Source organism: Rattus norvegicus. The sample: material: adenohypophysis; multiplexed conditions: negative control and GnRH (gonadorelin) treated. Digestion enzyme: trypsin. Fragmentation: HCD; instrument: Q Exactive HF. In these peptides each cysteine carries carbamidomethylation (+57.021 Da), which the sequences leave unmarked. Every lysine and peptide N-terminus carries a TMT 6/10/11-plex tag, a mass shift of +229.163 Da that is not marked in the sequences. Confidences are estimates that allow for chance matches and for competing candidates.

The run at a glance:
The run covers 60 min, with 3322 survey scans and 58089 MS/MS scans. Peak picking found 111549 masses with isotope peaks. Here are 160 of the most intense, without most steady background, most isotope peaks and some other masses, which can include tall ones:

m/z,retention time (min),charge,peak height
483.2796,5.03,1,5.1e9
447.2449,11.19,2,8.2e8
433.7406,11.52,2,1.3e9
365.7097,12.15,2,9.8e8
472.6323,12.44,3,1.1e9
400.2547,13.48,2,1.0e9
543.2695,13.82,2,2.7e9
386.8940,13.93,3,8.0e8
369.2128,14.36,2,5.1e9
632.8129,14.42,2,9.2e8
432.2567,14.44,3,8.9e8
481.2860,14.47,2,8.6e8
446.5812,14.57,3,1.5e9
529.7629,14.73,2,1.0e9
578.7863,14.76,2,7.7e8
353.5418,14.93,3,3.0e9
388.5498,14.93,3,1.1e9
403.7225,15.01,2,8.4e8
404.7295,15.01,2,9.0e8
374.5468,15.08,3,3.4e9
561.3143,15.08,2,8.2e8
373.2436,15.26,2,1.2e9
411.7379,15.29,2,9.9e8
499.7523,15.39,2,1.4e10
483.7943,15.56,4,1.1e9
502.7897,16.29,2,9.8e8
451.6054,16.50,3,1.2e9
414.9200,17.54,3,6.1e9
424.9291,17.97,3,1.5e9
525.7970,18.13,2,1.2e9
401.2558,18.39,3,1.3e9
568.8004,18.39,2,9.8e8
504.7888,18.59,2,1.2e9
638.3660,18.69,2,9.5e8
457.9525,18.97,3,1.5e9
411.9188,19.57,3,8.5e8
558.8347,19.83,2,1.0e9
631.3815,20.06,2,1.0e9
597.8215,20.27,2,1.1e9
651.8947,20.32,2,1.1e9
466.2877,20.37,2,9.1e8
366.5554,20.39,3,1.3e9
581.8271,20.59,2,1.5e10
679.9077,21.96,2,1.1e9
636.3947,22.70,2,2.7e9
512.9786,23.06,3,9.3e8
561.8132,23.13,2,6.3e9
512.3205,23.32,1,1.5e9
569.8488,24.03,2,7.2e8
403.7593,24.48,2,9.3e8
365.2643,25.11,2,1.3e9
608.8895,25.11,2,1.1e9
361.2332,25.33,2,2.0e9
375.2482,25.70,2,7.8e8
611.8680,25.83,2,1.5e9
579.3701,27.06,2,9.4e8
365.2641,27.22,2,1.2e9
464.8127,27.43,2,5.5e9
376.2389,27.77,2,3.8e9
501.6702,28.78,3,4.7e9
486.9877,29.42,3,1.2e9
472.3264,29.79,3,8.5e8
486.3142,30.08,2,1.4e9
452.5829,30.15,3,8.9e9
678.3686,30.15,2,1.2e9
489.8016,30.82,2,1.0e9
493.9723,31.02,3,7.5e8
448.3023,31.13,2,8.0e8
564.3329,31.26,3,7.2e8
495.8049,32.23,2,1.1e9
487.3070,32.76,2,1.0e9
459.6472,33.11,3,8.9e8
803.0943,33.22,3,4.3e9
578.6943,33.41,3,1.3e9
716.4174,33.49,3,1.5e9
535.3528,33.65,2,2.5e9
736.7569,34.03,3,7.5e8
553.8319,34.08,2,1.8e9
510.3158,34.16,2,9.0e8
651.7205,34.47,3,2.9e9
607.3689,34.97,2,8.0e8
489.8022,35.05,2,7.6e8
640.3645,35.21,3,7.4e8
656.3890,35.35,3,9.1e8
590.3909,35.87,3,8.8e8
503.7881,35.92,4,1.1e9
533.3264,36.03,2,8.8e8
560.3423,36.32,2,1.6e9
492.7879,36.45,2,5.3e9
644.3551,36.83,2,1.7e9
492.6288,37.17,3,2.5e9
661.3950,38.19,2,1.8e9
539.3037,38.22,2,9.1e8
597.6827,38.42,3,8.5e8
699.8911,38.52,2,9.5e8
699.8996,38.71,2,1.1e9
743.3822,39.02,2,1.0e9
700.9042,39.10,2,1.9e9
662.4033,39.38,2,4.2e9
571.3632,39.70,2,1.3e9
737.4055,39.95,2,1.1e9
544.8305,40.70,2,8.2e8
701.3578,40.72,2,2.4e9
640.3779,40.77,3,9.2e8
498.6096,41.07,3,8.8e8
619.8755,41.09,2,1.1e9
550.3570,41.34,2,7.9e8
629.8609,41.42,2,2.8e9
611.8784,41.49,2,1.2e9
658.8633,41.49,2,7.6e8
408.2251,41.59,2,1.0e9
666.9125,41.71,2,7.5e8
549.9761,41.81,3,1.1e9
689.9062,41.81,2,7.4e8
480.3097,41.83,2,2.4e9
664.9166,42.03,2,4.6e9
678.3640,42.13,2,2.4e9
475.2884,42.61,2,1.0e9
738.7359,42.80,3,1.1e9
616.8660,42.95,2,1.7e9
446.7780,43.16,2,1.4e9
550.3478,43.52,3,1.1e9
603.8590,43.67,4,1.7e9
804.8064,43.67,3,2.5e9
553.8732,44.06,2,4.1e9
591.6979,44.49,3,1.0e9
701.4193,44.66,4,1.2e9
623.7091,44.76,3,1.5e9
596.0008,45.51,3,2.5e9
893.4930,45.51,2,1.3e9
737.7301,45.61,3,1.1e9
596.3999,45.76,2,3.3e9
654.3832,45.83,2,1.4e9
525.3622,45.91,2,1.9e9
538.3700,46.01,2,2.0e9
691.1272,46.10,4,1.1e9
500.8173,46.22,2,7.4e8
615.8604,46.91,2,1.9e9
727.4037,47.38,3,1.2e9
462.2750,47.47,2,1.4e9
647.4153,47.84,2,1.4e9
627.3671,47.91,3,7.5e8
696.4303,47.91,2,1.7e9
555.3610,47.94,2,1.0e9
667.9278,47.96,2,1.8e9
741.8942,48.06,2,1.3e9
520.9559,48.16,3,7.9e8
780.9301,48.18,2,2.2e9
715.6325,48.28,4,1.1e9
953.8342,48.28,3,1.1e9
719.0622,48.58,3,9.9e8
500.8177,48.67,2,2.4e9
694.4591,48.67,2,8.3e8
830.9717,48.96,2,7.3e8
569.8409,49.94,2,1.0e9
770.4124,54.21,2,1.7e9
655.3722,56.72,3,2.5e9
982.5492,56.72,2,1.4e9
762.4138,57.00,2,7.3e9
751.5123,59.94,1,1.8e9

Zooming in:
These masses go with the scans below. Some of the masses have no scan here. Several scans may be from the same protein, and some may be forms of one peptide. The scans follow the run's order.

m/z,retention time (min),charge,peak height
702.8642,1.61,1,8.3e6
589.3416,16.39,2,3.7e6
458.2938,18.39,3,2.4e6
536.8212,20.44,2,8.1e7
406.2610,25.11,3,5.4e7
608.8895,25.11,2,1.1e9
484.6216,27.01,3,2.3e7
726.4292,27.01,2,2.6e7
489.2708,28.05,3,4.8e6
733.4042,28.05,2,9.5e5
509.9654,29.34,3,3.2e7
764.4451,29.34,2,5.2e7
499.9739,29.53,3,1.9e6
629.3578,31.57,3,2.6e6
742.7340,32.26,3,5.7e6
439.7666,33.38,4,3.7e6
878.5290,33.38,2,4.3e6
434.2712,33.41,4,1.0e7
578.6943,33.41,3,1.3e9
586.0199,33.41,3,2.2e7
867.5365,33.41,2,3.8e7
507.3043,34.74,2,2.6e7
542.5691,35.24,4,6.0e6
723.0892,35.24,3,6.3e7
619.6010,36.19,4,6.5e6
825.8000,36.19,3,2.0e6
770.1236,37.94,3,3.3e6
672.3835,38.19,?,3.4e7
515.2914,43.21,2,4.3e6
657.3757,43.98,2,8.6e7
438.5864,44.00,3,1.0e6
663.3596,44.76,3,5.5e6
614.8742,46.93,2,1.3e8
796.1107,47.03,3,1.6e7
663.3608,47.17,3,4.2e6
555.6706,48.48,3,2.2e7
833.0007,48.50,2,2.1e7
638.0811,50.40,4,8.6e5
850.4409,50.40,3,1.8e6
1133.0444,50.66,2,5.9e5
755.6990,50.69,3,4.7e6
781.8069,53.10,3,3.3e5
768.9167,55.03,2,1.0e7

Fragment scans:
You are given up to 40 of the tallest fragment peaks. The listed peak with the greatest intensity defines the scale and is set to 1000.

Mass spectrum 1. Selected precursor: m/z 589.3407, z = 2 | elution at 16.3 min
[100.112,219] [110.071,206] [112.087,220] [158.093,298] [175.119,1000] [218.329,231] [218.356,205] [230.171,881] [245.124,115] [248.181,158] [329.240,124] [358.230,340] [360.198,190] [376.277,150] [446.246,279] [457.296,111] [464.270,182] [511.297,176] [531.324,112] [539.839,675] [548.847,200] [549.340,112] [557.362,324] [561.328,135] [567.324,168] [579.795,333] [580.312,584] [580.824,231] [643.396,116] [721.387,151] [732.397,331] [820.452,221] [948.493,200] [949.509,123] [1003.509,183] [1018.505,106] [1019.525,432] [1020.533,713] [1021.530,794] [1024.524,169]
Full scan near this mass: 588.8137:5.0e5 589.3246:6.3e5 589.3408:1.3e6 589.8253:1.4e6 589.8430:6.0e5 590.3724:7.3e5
Fragment ions: 112.087 [immonium R-NH3]; 158.093 [y1-NH3]; 175.119 [y1]; 230.171 [intact tag]; 358.230 [b1]; 457.296 [b2]; 580.824 [parent-NH3++]; 643.396 [b4]; 721.387 [y7]; 820.452 [y8]
Peptide call: QVSVTASTR (99%)

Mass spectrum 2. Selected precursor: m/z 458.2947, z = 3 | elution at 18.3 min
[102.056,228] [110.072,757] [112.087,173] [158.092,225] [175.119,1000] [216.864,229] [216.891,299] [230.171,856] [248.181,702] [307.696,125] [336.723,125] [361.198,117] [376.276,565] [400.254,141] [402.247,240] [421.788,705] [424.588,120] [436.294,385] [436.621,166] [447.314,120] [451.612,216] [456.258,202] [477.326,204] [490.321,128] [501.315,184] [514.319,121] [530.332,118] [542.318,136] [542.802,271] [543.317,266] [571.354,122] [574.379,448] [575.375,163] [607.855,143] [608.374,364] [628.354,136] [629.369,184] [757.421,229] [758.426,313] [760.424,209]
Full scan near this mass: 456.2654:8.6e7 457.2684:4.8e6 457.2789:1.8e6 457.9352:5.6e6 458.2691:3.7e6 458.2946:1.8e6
Fragment ions: 112.087 [immonium R-NH3]; 230.171 [intact tag]; 376.276 [y1]; 400.254 [b5++]; 477.326 [y2]; 574.379 [y3]
Peptide call: RNTVVPTK (40%)

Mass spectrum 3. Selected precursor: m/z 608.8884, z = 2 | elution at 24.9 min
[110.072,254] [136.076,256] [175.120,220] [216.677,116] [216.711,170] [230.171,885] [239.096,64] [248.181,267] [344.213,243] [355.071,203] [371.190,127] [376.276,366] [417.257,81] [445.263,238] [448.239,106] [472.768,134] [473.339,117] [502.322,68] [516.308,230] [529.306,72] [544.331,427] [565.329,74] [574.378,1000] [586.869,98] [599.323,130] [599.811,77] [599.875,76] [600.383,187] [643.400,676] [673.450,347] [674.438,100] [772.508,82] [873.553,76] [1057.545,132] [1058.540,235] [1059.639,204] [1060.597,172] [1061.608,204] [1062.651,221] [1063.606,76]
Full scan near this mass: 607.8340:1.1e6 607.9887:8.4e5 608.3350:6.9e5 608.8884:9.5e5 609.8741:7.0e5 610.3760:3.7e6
Fragment ions: 230.171 [intact tag]; 344.213 [b1]; 376.276 [y1]; 445.263 [b2]; 544.331 [b3]; 574.378 [y3]; 643.400 [b4]; 673.450 [y4]; 772.508 [y5]
Peptide call: NTVVPTK (99%)

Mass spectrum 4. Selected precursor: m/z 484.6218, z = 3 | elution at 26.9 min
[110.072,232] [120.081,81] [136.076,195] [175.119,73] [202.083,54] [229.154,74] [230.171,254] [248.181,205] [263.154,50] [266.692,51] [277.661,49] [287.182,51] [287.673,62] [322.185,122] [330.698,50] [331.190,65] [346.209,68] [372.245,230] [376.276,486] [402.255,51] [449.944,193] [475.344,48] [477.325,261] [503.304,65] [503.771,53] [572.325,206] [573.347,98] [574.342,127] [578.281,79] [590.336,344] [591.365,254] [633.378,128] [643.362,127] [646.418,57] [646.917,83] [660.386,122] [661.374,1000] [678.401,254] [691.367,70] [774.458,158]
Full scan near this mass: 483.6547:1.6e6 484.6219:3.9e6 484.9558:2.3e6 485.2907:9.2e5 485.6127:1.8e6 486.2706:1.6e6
Fragment ions: 202.083 [int SN]; 230.171 [intact tag]; 287.182 [y3-H2O++]; 287.673 [y3-NH3++]; 330.698 [y4-H2O++]; 331.190 [y4-NH3++]; 376.276 [y1]; 477.325 [y2]; 503.304 [b3]; 572.325 [b4-H2O]; 574.342 [y3-NH3]; 590.336 [b4]; 591.365 [y3]; 633.378 [a5]; 643.362 [b5-H2O]; 660.386 [y4-H2O]; 661.374 [b5]; 678.401 [y4]; 774.458 [b6]
Peptide call: SVSSALSNTK (99%)

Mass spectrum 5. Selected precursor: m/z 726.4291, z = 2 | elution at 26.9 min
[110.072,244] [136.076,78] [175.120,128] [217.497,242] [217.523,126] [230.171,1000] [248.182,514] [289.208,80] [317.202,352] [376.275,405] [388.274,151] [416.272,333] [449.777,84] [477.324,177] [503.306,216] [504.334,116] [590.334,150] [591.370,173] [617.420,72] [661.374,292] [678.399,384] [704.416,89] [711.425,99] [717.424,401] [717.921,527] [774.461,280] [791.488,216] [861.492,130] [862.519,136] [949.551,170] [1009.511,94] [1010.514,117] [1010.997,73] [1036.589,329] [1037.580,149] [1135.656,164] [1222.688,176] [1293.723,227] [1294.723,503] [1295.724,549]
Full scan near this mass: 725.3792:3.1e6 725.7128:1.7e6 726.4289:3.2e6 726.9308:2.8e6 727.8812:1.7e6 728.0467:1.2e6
The same neutral mass as scan 4, at another charge and at about the same time. Recurring here: scan 4's b3, b4, b5, b6, y1, y2, y3 and y4.
Fragment ions: 230.171 [intact tag]; 289.208 [a1]; 317.202 [b1]; 376.275 [y1]; 388.274 [a2]; 416.272 [b2]; 477.324 [y2]; 503.306 [b3]; 590.334 [b4]; 591.370 [y3]; 661.374 [b5]; 678.399 [y4]; 717.424 [parent-H2O++]; 717.921 [parent-NH3++]; 774.461 [b6]; 791.488 [y5]; 861.492 [b7]; 862.519 [y6]; 949.551 [y7]; 1036.589 [y8]; 1135.656 [y9]
Peptide call: SVSSALSNTK (99%)

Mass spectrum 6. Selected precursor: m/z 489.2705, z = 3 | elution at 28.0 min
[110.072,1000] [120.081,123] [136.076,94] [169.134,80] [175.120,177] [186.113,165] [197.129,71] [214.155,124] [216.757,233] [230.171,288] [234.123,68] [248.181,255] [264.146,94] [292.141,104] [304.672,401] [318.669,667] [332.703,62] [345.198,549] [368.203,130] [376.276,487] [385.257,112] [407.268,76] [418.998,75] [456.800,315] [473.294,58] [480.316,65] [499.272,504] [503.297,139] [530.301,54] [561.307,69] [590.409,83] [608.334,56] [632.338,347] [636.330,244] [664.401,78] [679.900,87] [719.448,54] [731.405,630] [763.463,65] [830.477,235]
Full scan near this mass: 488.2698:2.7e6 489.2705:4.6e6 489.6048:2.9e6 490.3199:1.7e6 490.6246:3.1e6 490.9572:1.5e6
Fragment ions: 110.072 [immonium H]; 175.120 [y1]; 230.171 [intact tag]; 292.141 [int PGH]; 318.669 [b4++]; 345.198 [b1]; 368.203 [b5++]; 499.272 [b3]; 503.297 [y4]; 561.307 [y10++]; 608.334 [a4]; 632.338 [y5]; 636.330 [b4]; 731.405 [y6]; 830.477 [y7]
Peptide call: DPGHVVEQLSR (99%)

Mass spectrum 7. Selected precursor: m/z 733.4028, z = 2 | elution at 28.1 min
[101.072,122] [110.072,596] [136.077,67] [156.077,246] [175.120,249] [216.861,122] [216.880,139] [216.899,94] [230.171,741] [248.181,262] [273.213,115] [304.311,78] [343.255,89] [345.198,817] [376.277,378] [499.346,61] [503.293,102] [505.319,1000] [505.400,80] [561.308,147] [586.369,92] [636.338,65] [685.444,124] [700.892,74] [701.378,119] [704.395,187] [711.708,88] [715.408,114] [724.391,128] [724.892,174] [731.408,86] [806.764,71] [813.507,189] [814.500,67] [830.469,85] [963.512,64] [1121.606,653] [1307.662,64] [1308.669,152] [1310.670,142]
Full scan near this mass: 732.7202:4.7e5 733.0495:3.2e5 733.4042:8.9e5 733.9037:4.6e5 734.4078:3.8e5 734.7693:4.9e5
Same neutral mass as scan 6, in a different charge state and at about the same time. Recurring here: that scan's b1, b4, y1, y4, y6, y7 and y10++.
Fragment ions: 101.072 [immonium Q]; 110.072 [immonium H]; 175.120 [y1]; 230.171 [intact tag]; 345.198 [b1]; 503.293 [y4]; 561.308 [y10++]; 636.338 [b4]; 724.391 [parent-H2O++]; 724.892 [parent-NH3++]; 731.408 [y6]; 830.469 [y7]; 963.512 [b7]; 1121.606 [y10]
Peptide call: DPGHVVEQLSR (98%)

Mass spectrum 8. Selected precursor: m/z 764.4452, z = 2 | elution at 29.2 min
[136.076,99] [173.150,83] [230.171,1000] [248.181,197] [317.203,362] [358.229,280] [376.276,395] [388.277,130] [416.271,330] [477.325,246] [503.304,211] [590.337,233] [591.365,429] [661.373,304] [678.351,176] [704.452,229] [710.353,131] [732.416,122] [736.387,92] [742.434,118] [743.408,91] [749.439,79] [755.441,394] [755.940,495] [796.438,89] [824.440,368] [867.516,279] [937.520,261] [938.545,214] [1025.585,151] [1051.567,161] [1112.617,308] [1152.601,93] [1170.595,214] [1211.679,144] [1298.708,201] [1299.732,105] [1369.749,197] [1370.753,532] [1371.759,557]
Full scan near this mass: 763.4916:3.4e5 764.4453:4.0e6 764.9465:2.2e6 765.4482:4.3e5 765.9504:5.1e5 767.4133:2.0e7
Fragment ions: 136.076 [immonium Y]; 230.171 [intact tag]; 317.203 [b1]; 376.276 [y1]; 388.277 [a2]; 416.271 [b2]; 477.325 [y2]; 503.304 [b3]; 590.337 [b4]; 591.365 [y3]; 661.373 [b5]; 704.452 [y4]; 755.441 [parent-H2O++]; 755.940 [parent-H2O++ M+1]; 796.438 [a6]; 824.440 [b6]; 867.516 [y5]; 937.520 [b7]; 938.545 [y6]; 1025.585 [y7]; 1051.567 [b8]; 1112.617 [y8]; 1211.679 [y9]
Peptide call: SVSSAYINTK (99%)

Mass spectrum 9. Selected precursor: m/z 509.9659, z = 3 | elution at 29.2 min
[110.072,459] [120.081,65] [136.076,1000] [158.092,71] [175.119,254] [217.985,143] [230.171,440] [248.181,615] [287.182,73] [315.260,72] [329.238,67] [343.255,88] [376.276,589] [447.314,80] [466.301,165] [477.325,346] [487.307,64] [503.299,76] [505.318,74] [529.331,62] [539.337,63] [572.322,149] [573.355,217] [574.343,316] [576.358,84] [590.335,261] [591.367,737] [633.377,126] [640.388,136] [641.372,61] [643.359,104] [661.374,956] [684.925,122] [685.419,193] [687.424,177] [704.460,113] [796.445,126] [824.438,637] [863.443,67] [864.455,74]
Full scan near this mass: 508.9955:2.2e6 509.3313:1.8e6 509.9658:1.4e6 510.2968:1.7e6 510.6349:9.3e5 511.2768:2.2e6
Same neutral mass as scan 8, at another charge and at about the same time. Shared peaks include that scan's b3, b4, b5, b6, y1, y2 and y3.
Fragment ions: 136.076 [immonium Y]; 230.171 [intact tag]; 287.182 [y3-H2O++]; 376.276 [y1]; 477.325 [y2]; 503.299 [b3]; 572.322 [b4-H2O]; 573.355 [y3-H2O]; 574.343 [y3-NH3]; 590.335 [b4]; 591.367 [y3]; 633.377 [a5]; 643.359 [b5-H2O]; 661.374 [b5]; 687.424 [y4-NH3]; 796.445 [a6]; 824.438 [b6]
Peptide call: SVSSAYINTK (99%)

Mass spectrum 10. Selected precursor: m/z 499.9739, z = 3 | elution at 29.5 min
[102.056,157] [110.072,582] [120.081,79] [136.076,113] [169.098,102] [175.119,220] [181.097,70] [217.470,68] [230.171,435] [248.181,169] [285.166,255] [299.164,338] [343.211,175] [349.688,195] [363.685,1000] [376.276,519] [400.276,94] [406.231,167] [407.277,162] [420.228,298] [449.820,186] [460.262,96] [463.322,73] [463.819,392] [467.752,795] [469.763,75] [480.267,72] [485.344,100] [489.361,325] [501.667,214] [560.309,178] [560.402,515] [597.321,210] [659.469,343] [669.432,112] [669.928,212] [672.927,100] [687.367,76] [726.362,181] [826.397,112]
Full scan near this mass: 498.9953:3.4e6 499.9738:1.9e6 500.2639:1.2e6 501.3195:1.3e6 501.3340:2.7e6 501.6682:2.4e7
Fragment ions: 102.056 [immonium E]; 110.072 [immonium H]; 230.171 [intact tag]; 299.164 [b3++]; 363.685 [b4++]; 376.276 [y1]; 420.228 [b5++]; 460.262 [b2]; 469.763 [b6++]; 489.361 [y2]; 560.402 [y3]; 597.321 [b3]; 659.469 [y4]; 726.362 [b4]
Peptide call: ETHEIVALK (65%); ETHEIVAIK (35%)

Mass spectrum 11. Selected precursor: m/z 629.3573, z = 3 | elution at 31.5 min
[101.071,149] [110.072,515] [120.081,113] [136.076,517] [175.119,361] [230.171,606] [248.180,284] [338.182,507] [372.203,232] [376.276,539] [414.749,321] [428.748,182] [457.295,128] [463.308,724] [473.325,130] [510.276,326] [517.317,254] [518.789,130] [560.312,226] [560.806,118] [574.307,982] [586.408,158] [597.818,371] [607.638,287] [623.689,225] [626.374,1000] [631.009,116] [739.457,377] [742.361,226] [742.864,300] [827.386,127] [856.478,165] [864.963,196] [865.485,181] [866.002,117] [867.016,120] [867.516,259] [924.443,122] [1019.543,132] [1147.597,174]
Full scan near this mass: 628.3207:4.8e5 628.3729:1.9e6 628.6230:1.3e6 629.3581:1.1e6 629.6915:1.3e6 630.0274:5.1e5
Fragment ions: 101.071 [immonium Q]; 136.076 [immonium Y]; 230.171 [intact tag]; 372.203 [b4++]; 376.276 [y1]; 428.748 [b5++]; 463.308 [y2]; 510.276 [b6++]; 574.307 [b7++]; 623.689 [parent-NH3+++]; 626.374 [y3]; 739.457 [y4]; 856.478 [b5]; 867.516 [y5]; 1019.543 [b6]; 1147.597 [b7]
Peptide call: RNENIYQIYSK (99%)

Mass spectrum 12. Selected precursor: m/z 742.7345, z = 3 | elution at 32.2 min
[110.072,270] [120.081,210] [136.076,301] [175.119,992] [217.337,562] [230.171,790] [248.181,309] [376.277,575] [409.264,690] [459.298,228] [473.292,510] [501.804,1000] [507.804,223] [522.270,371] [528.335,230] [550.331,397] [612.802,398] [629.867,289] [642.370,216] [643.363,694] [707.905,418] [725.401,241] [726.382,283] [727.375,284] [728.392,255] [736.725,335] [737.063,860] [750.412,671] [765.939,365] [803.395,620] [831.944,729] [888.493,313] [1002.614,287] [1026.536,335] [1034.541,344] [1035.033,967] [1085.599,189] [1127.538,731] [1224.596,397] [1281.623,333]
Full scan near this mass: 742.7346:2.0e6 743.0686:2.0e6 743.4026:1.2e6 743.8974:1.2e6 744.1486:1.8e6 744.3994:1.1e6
Fragment ions: 120.081 [immonium F]; 136.076 [immonium Y]; 175.119 [y1]; 230.171 [intact tag]; 409.264 [b3++]; 473.292 [b4++]; 501.804 [b5++]; 550.331 [b6++]; 612.802 [y10++]; 642.370 [b8++]; 727.375 [y5]; 736.725 [parent-H2O+++]; 737.063 [parent-NH3+++]; 750.412 [b10++]; 831.944 [b11++]; 888.493 [b12++]; 1002.614 [b5]; 1026.536 [b14++]; 1127.538 [y9]; 1224.596 [y10]; 1281.623 [y11]
Peptide call: KTEQGPPSSEYIFER (99%)

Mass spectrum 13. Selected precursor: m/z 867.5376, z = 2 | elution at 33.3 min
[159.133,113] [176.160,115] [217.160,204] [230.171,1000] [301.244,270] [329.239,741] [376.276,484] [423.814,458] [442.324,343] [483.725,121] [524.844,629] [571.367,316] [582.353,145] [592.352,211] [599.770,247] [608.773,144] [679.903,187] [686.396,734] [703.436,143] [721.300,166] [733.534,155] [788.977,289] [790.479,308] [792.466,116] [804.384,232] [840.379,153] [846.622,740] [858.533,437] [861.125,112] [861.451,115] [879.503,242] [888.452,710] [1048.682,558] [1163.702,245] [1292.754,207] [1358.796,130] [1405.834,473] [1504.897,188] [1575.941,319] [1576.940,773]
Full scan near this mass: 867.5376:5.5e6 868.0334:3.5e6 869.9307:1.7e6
Fragment ions: 230.171 [intact tag]; 301.244 [a1]; 329.239 [b1]; 376.276 [y1]; 442.324 [b2]; 524.844 [y5++]; 571.367 [b3]; 582.353 [y6++]; 679.903 [b8++]; 686.396 [b4]; 733.534 [y2]; 846.622 [y3]; 858.533 [parent-H2O++]; 888.452 [b6]; 1048.682 [y5]; 1163.702 [y6]; 1292.754 [y7]; 1358.796 [b8]; 1405.834 [y8]
Peptide call: VLEDSDLKK (99%)

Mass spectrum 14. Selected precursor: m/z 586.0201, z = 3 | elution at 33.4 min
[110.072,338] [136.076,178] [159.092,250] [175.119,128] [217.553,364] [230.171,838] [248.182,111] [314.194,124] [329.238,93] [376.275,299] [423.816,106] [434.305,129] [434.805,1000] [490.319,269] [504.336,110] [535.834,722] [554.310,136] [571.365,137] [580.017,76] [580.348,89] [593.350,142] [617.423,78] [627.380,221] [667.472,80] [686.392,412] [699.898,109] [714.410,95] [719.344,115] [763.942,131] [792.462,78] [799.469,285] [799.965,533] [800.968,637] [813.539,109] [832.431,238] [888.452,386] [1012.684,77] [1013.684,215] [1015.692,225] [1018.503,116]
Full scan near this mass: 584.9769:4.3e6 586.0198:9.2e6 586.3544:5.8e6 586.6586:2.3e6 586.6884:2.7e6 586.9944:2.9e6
Compared with scan 13, this peptide measures about 21.98 Da heavier. The peaks in common include scan 13's b1, b3, b4 and y1. Shifted by that mass, divided by the ion's charge: scan 13's y5++ to 535.834, y6++ to 593.350.
Fragment ions: 230.171 [intact tag]; 329.238 [b1]; 376.275 [y1]; 423.816 [y3++]; 535.834 [y5++]; 571.365 [b3]; 580.017 [parent-H2O+++]; 580.348 [parent-NH3+++]; 593.350 [y6++]; 686.392 [b4]; 714.410 [y8++]
Peptide call: VLEDSDLKK, carrying a sodium ion in place of a proton (+21.982 Da) at an undetermined site (90%)

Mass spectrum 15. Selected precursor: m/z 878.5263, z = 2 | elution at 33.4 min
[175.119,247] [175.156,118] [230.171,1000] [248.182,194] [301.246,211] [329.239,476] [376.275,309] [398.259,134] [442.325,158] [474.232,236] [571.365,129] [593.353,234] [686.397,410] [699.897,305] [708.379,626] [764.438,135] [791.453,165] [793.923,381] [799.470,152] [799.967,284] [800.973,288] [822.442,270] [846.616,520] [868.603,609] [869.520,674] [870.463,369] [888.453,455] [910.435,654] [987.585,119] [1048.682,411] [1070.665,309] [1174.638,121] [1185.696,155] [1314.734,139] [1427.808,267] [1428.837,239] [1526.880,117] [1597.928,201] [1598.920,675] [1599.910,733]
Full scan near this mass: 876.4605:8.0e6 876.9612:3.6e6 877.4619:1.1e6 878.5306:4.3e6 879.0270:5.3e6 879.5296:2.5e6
Fragment ions: none made
Peptide call: unidentified

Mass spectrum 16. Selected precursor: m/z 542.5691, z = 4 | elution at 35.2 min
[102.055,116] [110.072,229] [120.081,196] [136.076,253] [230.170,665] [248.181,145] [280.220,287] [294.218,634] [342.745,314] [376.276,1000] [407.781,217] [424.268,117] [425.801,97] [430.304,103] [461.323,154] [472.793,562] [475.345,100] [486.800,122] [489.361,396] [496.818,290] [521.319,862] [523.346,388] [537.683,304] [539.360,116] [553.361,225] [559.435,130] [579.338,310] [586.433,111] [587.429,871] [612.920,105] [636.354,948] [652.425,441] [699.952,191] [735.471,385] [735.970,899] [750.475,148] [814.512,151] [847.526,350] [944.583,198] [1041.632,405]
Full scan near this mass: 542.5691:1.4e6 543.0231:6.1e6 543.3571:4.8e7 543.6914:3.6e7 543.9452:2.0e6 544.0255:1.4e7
Fragment ions: 102.055 [immonium E]; 120.081 [immonium F]; 136.076 [immonium Y]; 230.170 [intact tag]; 294.218 [b1++]; 376.276 [y1]; 486.800 [b4++]; 489.361 [y2]; 559.435 [a1]; 579.338 [b6++]; 587.429 [b1]; 636.354 [b7++]; 652.425 [y3]
Peptide call: KQEQANNPFYIK (99%)
Likely also present: KPPPNLFK/3 at m/z 543.36, with 523.346 [y2]; 750.475 [y4]; 847.526 [y5]; 944.583 [y6]; 1041.632 [y7]

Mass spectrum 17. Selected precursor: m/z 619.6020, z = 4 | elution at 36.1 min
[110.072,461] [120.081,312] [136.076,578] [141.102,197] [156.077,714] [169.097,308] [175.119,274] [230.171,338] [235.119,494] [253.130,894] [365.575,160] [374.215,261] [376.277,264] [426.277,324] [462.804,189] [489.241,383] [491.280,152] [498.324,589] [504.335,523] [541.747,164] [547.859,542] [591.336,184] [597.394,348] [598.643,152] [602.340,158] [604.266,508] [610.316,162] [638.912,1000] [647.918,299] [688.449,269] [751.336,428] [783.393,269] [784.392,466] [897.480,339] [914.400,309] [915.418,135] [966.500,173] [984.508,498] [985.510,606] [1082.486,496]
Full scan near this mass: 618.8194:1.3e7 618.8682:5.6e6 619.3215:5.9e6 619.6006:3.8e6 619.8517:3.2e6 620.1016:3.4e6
Fragment ions: 110.072 [immonium H]; 120.081 [immonium F]; 136.076 [immonium Y]; 141.102 [int PA-CO]; 169.097 [int PA]; 175.119 [y1]; 230.171 [intact tag]; 365.575 [b6+++]; 374.215 [y3]; 462.804 [b4++]; 489.241 [y4]; 498.324 [b5++]; 541.747 [y9++]; 547.859 [b6++]; 597.394 [b7++]; 604.266 [y5]; 638.912 [b8-H2O++]; 647.918 [b8++]; 688.449 [b9-H2O++]; 751.336 [y6]; 914.400 [y7]; 1082.486 [y9]
Peptide call: KVTHAVVTVPAYFN(+0.98)DAQR (99%)

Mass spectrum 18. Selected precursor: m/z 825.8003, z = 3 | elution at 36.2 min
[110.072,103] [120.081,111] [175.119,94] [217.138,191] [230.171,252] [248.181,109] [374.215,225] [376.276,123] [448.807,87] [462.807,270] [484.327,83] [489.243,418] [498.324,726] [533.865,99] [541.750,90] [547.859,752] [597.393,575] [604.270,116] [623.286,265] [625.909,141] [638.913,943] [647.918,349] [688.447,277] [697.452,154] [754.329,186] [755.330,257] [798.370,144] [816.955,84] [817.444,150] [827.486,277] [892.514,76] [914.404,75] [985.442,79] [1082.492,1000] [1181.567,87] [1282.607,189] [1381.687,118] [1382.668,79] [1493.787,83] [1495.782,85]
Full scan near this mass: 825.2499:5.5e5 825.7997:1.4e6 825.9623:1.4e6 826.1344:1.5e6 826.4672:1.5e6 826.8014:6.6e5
Same neutral mass as scan 17, in a different charge state and at about the same time. Shared peaks include scan 17's b8++, y1, y3, y4, y5, y7, y9 and y9++.
Fragment ions: 110.072 [immonium H]; 120.081 [immonium F]; 175.119 [y1]; 230.171 [intact tag]; 374.215 [y3]; 462.807 [b4++]; 489.243 [y4]; 498.324 [b5++]; 541.750 [y9++]; 547.859 [b6++]; 597.393 [b7++]; 604.270 [y5]; 638.913 [b8-H2O++]; 647.918 [b8++]; 688.447 [b9-H2O++]; 697.452 [b9++]; 914.404 [y7]; 985.442 [y8]; 1082.492 [y9]; 1181.567 [y10]; 1282.607 [y11]; 1381.687 [y12]
Peptide call: KVTHAVVTVPAYFN(+0.98)DAQR (99%)

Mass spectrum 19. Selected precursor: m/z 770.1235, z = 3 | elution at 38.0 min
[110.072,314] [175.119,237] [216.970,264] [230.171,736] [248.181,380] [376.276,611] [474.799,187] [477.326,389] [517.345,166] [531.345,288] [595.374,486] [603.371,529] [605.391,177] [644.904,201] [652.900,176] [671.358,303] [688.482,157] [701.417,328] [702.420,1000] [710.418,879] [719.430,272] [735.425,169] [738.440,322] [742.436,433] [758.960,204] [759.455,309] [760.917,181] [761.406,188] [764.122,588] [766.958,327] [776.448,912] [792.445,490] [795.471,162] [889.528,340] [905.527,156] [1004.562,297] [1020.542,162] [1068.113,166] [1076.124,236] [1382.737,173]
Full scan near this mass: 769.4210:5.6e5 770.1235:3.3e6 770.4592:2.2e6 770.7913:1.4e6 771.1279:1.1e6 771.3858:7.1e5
Fragment ions: none made
Peptide call: no peptide assigned

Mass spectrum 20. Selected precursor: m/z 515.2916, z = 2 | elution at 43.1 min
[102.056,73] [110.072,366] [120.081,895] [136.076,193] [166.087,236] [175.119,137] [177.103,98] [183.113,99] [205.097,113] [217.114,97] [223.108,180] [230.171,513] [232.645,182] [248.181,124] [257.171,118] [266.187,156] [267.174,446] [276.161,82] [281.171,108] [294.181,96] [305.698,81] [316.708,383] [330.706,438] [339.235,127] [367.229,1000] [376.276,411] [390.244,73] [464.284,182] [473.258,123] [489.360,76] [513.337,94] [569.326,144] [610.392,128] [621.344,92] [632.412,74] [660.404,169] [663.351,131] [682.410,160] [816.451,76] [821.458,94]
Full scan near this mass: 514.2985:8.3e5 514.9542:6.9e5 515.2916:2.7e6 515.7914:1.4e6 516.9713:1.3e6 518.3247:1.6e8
Fragment ions: 110.072 [immonium H]; 120.081 [immonium F]; 166.087 [y1]; 205.097 [y2-H2O]; 223.108 [y2]; 230.171 [intact tag]; 294.181 [int PPV]; 330.706 [b4++]; 339.235 [a1]; 367.229 [b1]; 464.284 [b2]; 632.412 [a4]; 660.404 [b4]; 663.351 [y6]
Peptide call: HPPVFGF (98%)

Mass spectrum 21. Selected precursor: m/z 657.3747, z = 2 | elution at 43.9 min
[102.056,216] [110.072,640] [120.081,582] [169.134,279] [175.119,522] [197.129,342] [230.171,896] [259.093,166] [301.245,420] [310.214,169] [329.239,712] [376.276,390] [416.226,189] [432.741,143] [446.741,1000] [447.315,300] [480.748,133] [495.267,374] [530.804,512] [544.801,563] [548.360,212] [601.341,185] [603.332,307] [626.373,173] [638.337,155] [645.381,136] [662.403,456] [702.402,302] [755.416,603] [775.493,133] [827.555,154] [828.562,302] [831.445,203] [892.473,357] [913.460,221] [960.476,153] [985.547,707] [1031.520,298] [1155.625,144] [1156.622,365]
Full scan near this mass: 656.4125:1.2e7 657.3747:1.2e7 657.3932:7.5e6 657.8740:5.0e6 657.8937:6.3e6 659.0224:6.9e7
Fragment ions: 120.081 [immonium F]; 175.119 [y1]; 230.171 [intact tag]; 638.337 [b4]; 913.460 [b6]
Peptide call: SGYTFQLLR (90%)

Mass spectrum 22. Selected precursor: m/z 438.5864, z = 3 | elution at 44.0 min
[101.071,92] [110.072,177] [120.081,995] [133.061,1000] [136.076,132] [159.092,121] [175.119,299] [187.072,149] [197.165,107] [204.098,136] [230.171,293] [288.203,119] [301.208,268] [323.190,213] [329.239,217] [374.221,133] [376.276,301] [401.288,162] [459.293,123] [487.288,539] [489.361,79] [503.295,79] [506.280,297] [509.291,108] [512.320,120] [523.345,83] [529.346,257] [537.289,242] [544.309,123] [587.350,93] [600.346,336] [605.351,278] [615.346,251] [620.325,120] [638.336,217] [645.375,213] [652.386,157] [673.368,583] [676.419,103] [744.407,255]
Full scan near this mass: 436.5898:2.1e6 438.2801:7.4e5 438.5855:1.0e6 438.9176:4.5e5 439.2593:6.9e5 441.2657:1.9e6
Fragment ions: 101.071 [immonium Q]; 120.081 [immonium F]; 136.076 [immonium Y]; 175.119 [y1]; 230.171 [intact tag]; 288.203 [y2]; 374.221 [b2]; 401.288 [y3]; 509.291 [a3]; 512.320 [y4-NH3]; 529.346 [y4]; 537.289 [b3]; 620.325 [b4-H2O]; 638.336 [b4]; 676.419 [y5]
Peptide call: SGYTFQLLR (99%)

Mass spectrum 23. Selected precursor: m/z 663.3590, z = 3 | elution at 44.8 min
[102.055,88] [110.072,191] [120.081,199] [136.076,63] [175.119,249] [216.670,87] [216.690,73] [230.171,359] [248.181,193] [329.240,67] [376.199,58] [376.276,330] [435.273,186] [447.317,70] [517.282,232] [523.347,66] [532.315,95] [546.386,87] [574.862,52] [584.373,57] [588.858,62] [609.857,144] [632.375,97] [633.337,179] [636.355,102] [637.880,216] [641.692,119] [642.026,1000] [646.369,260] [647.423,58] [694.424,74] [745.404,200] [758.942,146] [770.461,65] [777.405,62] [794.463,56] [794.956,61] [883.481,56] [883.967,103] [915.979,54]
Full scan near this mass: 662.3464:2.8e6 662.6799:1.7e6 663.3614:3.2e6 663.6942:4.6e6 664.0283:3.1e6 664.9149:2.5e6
Fragment ions: 102.055 [immonium E]; 120.081 [immonium F]; 175.119 [y1]; 230.171 [intact tag]; 435.273 [y3]; 532.315 [b5++]; 588.858 [b6++]; 633.337 [y5-CH4SO]; 642.026 [parent-CH4SO+++]; 646.369 [b7++]; 777.405 [b9++]
Peptide call: AKFEELN(+0.98)M(+15.99)DLFR (55%)

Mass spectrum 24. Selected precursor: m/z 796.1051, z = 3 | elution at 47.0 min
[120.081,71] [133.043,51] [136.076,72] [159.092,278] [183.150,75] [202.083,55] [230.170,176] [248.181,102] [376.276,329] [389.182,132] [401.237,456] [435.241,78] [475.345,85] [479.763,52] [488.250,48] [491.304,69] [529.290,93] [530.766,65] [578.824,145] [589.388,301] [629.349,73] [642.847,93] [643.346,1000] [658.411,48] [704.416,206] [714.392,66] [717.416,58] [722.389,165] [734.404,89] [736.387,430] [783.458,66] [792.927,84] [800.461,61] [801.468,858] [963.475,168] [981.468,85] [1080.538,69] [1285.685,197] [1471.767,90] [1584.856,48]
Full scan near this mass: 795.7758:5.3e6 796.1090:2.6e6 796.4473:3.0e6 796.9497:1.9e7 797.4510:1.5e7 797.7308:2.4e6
Fragment ions: none made
Peptide call: not identified

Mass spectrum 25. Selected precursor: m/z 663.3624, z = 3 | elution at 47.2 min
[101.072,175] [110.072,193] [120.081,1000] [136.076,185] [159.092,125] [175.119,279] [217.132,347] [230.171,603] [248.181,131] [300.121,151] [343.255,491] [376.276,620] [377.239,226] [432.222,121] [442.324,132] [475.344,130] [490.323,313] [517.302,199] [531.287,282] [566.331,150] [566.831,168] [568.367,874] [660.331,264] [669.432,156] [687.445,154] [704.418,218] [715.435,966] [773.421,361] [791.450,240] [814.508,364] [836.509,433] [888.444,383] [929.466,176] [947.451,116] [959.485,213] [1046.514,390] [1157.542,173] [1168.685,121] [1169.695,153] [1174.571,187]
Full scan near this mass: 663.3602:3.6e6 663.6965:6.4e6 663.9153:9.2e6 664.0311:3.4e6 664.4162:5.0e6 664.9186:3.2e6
Fragment ions: 101.072 [immonium Q]; 120.081 [immonium F]; 175.119 [y1]; 230.171 [intact tag]; 343.255 [b1]; 432.222 [y3]; 531.287 [y4]; 568.367 [b3]; 660.331 [y5]; 687.445 [a4]; 715.435 [b4]; 773.421 [y6]; 814.508 [b5]; 888.444 [y7]; 959.485 [y8]; 1046.514 [y9]; 1157.542 [y10-NH3]; 1174.571 [y10]
Peptide call: LPQFVQSADLEVQER (99%)

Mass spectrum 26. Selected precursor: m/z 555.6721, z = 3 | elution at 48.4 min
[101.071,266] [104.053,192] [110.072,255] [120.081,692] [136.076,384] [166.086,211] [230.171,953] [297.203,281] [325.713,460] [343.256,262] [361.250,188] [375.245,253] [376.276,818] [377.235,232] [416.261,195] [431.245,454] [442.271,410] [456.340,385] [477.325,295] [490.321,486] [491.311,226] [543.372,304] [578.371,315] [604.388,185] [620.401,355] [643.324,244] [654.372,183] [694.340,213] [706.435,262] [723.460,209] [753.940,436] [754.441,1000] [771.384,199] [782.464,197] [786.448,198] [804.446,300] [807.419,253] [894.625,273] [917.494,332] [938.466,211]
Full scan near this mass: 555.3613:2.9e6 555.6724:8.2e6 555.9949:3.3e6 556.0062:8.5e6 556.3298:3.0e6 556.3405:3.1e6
Fragment ions: 120.081 [immonium F]; 230.171 [intact tag]; 376.276 [y1]; 377.235 [b1]; 477.325 [y2]; 490.321 [b2]; 578.371 [y3]; 786.448 [b5-H2O]; 804.446 [b5]
Peptide call: FLENALAVTTK (99%)

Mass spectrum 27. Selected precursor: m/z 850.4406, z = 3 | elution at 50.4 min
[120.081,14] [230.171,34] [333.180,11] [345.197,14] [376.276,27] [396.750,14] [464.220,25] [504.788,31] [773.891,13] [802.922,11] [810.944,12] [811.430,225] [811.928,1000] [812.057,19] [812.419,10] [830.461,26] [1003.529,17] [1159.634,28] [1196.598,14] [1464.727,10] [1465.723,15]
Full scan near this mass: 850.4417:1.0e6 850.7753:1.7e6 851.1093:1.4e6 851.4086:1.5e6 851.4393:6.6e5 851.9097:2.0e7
Fragment ions: 120.081 [immonium F]; 230.171 [intact tag]; 345.197 [b1]; 376.276 [y1]; 396.750 [y4++]; 504.788 [y6++]; 773.891 [y10++]; 1003.529 [b7]
Peptide call: DSPVLFDFFEDSEPYRK (90%)

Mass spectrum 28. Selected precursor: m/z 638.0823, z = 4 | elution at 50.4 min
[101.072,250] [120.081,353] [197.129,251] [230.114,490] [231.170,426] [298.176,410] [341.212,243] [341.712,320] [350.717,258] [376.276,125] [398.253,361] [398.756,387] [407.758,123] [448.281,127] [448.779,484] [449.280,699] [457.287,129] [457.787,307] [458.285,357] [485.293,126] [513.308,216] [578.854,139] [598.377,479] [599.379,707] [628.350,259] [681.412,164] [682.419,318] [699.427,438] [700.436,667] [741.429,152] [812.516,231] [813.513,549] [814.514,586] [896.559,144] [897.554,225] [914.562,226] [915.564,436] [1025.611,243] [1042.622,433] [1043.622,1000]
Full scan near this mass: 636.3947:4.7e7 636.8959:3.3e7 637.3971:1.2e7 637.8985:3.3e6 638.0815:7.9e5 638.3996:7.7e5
Fragment ions: 120.081 [immonium F]; 376.276 [y1]; 628.350 [b4]; 741.429 [b5]
Peptide call: DSPVLFDFFEDSEPYRK (60%)

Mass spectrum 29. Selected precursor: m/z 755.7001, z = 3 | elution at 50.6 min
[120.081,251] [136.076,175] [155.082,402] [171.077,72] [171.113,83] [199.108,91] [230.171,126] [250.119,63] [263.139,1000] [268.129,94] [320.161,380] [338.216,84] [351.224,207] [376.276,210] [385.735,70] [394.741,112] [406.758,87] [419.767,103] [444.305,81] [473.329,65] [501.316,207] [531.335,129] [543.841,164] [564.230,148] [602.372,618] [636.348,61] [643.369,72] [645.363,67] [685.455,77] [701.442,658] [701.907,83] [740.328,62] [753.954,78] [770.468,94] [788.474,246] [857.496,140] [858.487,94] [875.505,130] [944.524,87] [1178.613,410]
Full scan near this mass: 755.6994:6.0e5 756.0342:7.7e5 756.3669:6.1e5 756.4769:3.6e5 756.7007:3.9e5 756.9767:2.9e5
Fragment ions: 120.081 [immonium F]; 136.076 [immonium Y]; 155.082 [int GP]; 171.113 [int AV]; 199.108 [int PT]; 230.171 [intact tag]; 263.139 [y2]; 320.161 [y3]; 444.305 [b2]; 531.335 [b3]; 564.230 [int PTSYD]; 602.372 [b4]; 701.442 [b5]; 770.468 [b6-H2O]; 788.474 [b6]; 857.496 [b7-H2O]; 875.505 [b7]; 944.524 [b8-H2O]; 1178.613 [b10]
Peptide call: TLSAVSSSTDPTSYDGFGPF (90%)

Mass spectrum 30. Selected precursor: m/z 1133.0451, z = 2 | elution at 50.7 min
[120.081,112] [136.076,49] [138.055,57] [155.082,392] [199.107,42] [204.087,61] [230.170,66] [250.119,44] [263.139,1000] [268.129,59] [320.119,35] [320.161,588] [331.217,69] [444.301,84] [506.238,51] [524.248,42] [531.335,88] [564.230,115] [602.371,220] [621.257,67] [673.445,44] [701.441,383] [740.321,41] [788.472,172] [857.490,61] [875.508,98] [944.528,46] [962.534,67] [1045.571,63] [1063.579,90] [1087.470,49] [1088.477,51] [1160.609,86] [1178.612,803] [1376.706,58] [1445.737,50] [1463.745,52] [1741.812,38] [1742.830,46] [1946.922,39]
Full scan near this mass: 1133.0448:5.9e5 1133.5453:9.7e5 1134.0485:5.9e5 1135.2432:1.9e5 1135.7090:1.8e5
Same neutral mass as scan 29, at another charge and at about the same time. Shared peaks include that scan's b3, b4, b5, b6, b7, b10, y2 and y3.
Fragment ions: 120.081 [immonium F]; 136.076 [immonium Y]; 155.082 [int GP]; 199.107 [int PT]; 230.170 [intact tag]; 263.139 [y2]; 320.161 [y3]; 331.217 [b1]; 444.301 [b2]; 524.248 [y5]; 531.335 [b3]; 564.230 [int PTSYD]; 602.371 [b4]; 673.445 [a5]; 701.441 [b5]; 788.472 [b6]; 857.490 [b7-H2O]; 875.508 [b7]; 944.528 [b8-H2O]; 962.534 [b8]; 1045.571 [b9-H2O]; 1063.579 [b9]; 1087.470 [y10]; 1088.477 [y10 M+1]; 1160.609 [b10-H2O]; 1178.612 [b10]; 1376.706 [b12]; 1445.737 [b13-H2O]; 1463.745 [b13]
Peptide call: TLSAVSSSTDPTSYDGFGPF (99%)

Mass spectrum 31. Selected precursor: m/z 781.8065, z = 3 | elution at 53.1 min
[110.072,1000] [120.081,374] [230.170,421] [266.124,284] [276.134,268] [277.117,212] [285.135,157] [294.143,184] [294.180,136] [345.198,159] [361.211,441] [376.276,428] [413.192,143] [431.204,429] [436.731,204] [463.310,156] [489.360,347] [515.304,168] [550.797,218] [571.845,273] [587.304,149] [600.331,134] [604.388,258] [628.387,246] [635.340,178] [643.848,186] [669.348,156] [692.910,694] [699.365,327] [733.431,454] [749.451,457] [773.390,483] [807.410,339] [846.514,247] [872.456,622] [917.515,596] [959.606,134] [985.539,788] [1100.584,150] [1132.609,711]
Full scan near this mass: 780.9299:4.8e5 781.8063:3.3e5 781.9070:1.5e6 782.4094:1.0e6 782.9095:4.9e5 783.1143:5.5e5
Fragment ions: 230.170 [intact tag]; 294.180 [y3-NH3++]; 376.276 [y1]; 489.360 [y2]; 515.304 [b5++]; 571.845 [b6++]; 604.388 [y3]; 628.387 [b7++]; 692.910 [b8++]; 733.431 [y4]; 749.451 [b9++]; 846.514 [y5]; 959.606 [y6]
Peptide call: KESPELLELIEDLK (99%)

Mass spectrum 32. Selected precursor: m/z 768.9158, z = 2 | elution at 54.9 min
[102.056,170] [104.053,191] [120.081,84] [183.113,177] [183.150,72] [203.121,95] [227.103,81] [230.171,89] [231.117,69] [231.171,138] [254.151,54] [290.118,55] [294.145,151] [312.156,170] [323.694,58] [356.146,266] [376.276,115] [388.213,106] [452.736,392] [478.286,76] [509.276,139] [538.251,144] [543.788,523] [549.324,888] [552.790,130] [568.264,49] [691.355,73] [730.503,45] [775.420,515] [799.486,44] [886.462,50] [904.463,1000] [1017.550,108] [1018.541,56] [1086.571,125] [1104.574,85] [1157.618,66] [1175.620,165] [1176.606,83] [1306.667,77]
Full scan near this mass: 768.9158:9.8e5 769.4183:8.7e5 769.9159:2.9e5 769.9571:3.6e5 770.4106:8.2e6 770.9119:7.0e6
Fragment ions: 102.056 [immonium E]; 104.053 [immonium M]; 120.081 [immonium F]; 203.121 [int MV-CO]; 227.103 [int PE]; 230.171 [intact tag]; 231.117 [int MV]; 231.171 [y2]; 290.118 [int SAM]; 356.146 [int PEE]; 478.286 [b2]; 549.324 [b3]; 775.420 [b5]; 886.462 [b6-H2O]; 904.463 [b6]; 1017.550 [b7]; 1086.571 [b8-H2O]; 1104.574 [b8]; 1157.618 [b9-H2O]; 1175.620 [b9]; 1306.667 [b10]
Peptide call: TFAPEEISAMVL (99%)

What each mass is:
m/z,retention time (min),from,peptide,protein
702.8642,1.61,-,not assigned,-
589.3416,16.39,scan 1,QVSVTASTR,Cluh
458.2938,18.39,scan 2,RNTVVPTK (only a guess),"Hspa5, if the peptide is right"
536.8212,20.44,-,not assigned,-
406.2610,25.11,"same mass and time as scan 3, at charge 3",NTVVPTK,Hspa5
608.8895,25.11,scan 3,NTVVPTK,Hspa5
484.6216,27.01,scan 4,SVSSALSNTK,a variant or close relative of Hrg
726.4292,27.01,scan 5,SVSSALSNTK,a variant or close relative of Hrg
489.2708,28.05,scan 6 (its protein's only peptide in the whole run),DPGHVVEQLSR,Nptx2 (rests on one peptide)
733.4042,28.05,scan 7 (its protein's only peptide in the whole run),DPGHVVEQLSR,Nptx2 (rests on one peptide)
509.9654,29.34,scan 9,SVSSAYINTK,Hrg
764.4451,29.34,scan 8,SVSSAYINTK,Hrg
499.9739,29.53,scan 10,ETHEIVALK (I or L uncertain),Cdk5
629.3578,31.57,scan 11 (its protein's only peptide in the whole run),RNENIYQIYSK,Dpy19l4 (rests on one peptide)
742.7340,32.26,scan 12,KTEQGPPSSEYIFER,Oat
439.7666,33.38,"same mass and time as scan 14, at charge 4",VLEDSDLKK with a sodium ion in place of a proton (+21.982 Da); the site is not settled,Hspa5
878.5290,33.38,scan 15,not assigned,-
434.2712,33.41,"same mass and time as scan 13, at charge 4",VLEDSDLKK,Hspa5
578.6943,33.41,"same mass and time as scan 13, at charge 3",VLEDSDLKK,Hspa5
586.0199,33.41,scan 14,VLEDSDLKK with a sodium ion in place of a proton (+21.982 Da); the site is not settled,Hspa5
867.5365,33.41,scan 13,VLEDSDLKK,Hspa5
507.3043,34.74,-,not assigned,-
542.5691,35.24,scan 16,KQEQANNPFYIK,Ap3d1
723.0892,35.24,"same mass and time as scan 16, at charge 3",KQEQANNPFYIK,Ap3d1
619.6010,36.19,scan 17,KVTHAVVTVPAYFN(+0.98)DAQR,Hspa5
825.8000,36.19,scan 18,KVTHAVVTVPAYFN(+0.98)DAQR,Hspa5
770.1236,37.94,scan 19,not assigned,-
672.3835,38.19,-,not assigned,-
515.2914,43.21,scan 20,HPPVFGF,a variant or close relative of Hrg
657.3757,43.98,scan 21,SGYTFQLLR,Hrg
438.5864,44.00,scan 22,SGYTFQLLR,Hrg
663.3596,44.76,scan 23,AKFEELN(+0.98)M(+15.99)DLFR (uncertain),"Hspa5, if the peptide is right"
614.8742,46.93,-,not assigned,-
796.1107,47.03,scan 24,not assigned,-
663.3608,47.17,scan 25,LPQFVQSADLEVQER,Ap3d1
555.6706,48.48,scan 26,FLENALAVTTK,Cluh
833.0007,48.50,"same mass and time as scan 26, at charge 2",FLENALAVTTK,Cluh
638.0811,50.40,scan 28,DSPVLFDFFEDSEPYRK (uncertain),"a variant or close relative of Hrg, if the peptide is right"
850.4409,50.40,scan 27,DSPVLFDFFEDSEPYRK,a variant or close relative of Hrg
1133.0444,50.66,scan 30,TLSAVSSSTDPTSYDGFGPF,Oat
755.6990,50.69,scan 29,TLSAVSSSTDPTSYDGFGPF,Oat
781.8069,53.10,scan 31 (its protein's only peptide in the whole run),KESPELLELIEDLK,Utp3 (rests on one peptide)
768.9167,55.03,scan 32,TFAPEEISAMVL,Hspa5

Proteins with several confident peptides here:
- Scans 1 and 26: 2 peptides of Clustered mitochondria protein homolog (Cluh, A0A0U1RRV5). These scans cover residues 286-294 and 1166-1176 of its 1349 residues.
- Scans 3, 13, 14, 17, 18 and 32: 4 peptides of Endoplasmic reticulum chaperone BiP (Hspa5, P06761). These scans cover residues 139-150, 164-181, 345-353 and 440-446 of its 654 residues. Scans 2 and 23 may belong here too.
- Scans 4, 5, 8, 9, 20, 21, 22 and 27: 5 peptides of Histidine-rich glycoprotein (Hrg, Q99PS8) or of its close relatives. Scan 28 may belong here too.
- Scans 12, 29 and 30: 2 peptides of Ornithine aminotransferase, mitochondrial (Oat, P04182). These scans cover residues 32-46 and 181-200 of its 439 residues.
- Scans 16 and 25: 2 peptides of AP-3 complex subunit delta-1 (Ap3d1, F7F0K5). These scans cover residues 557-571 and 673-684 of its 1204 residues.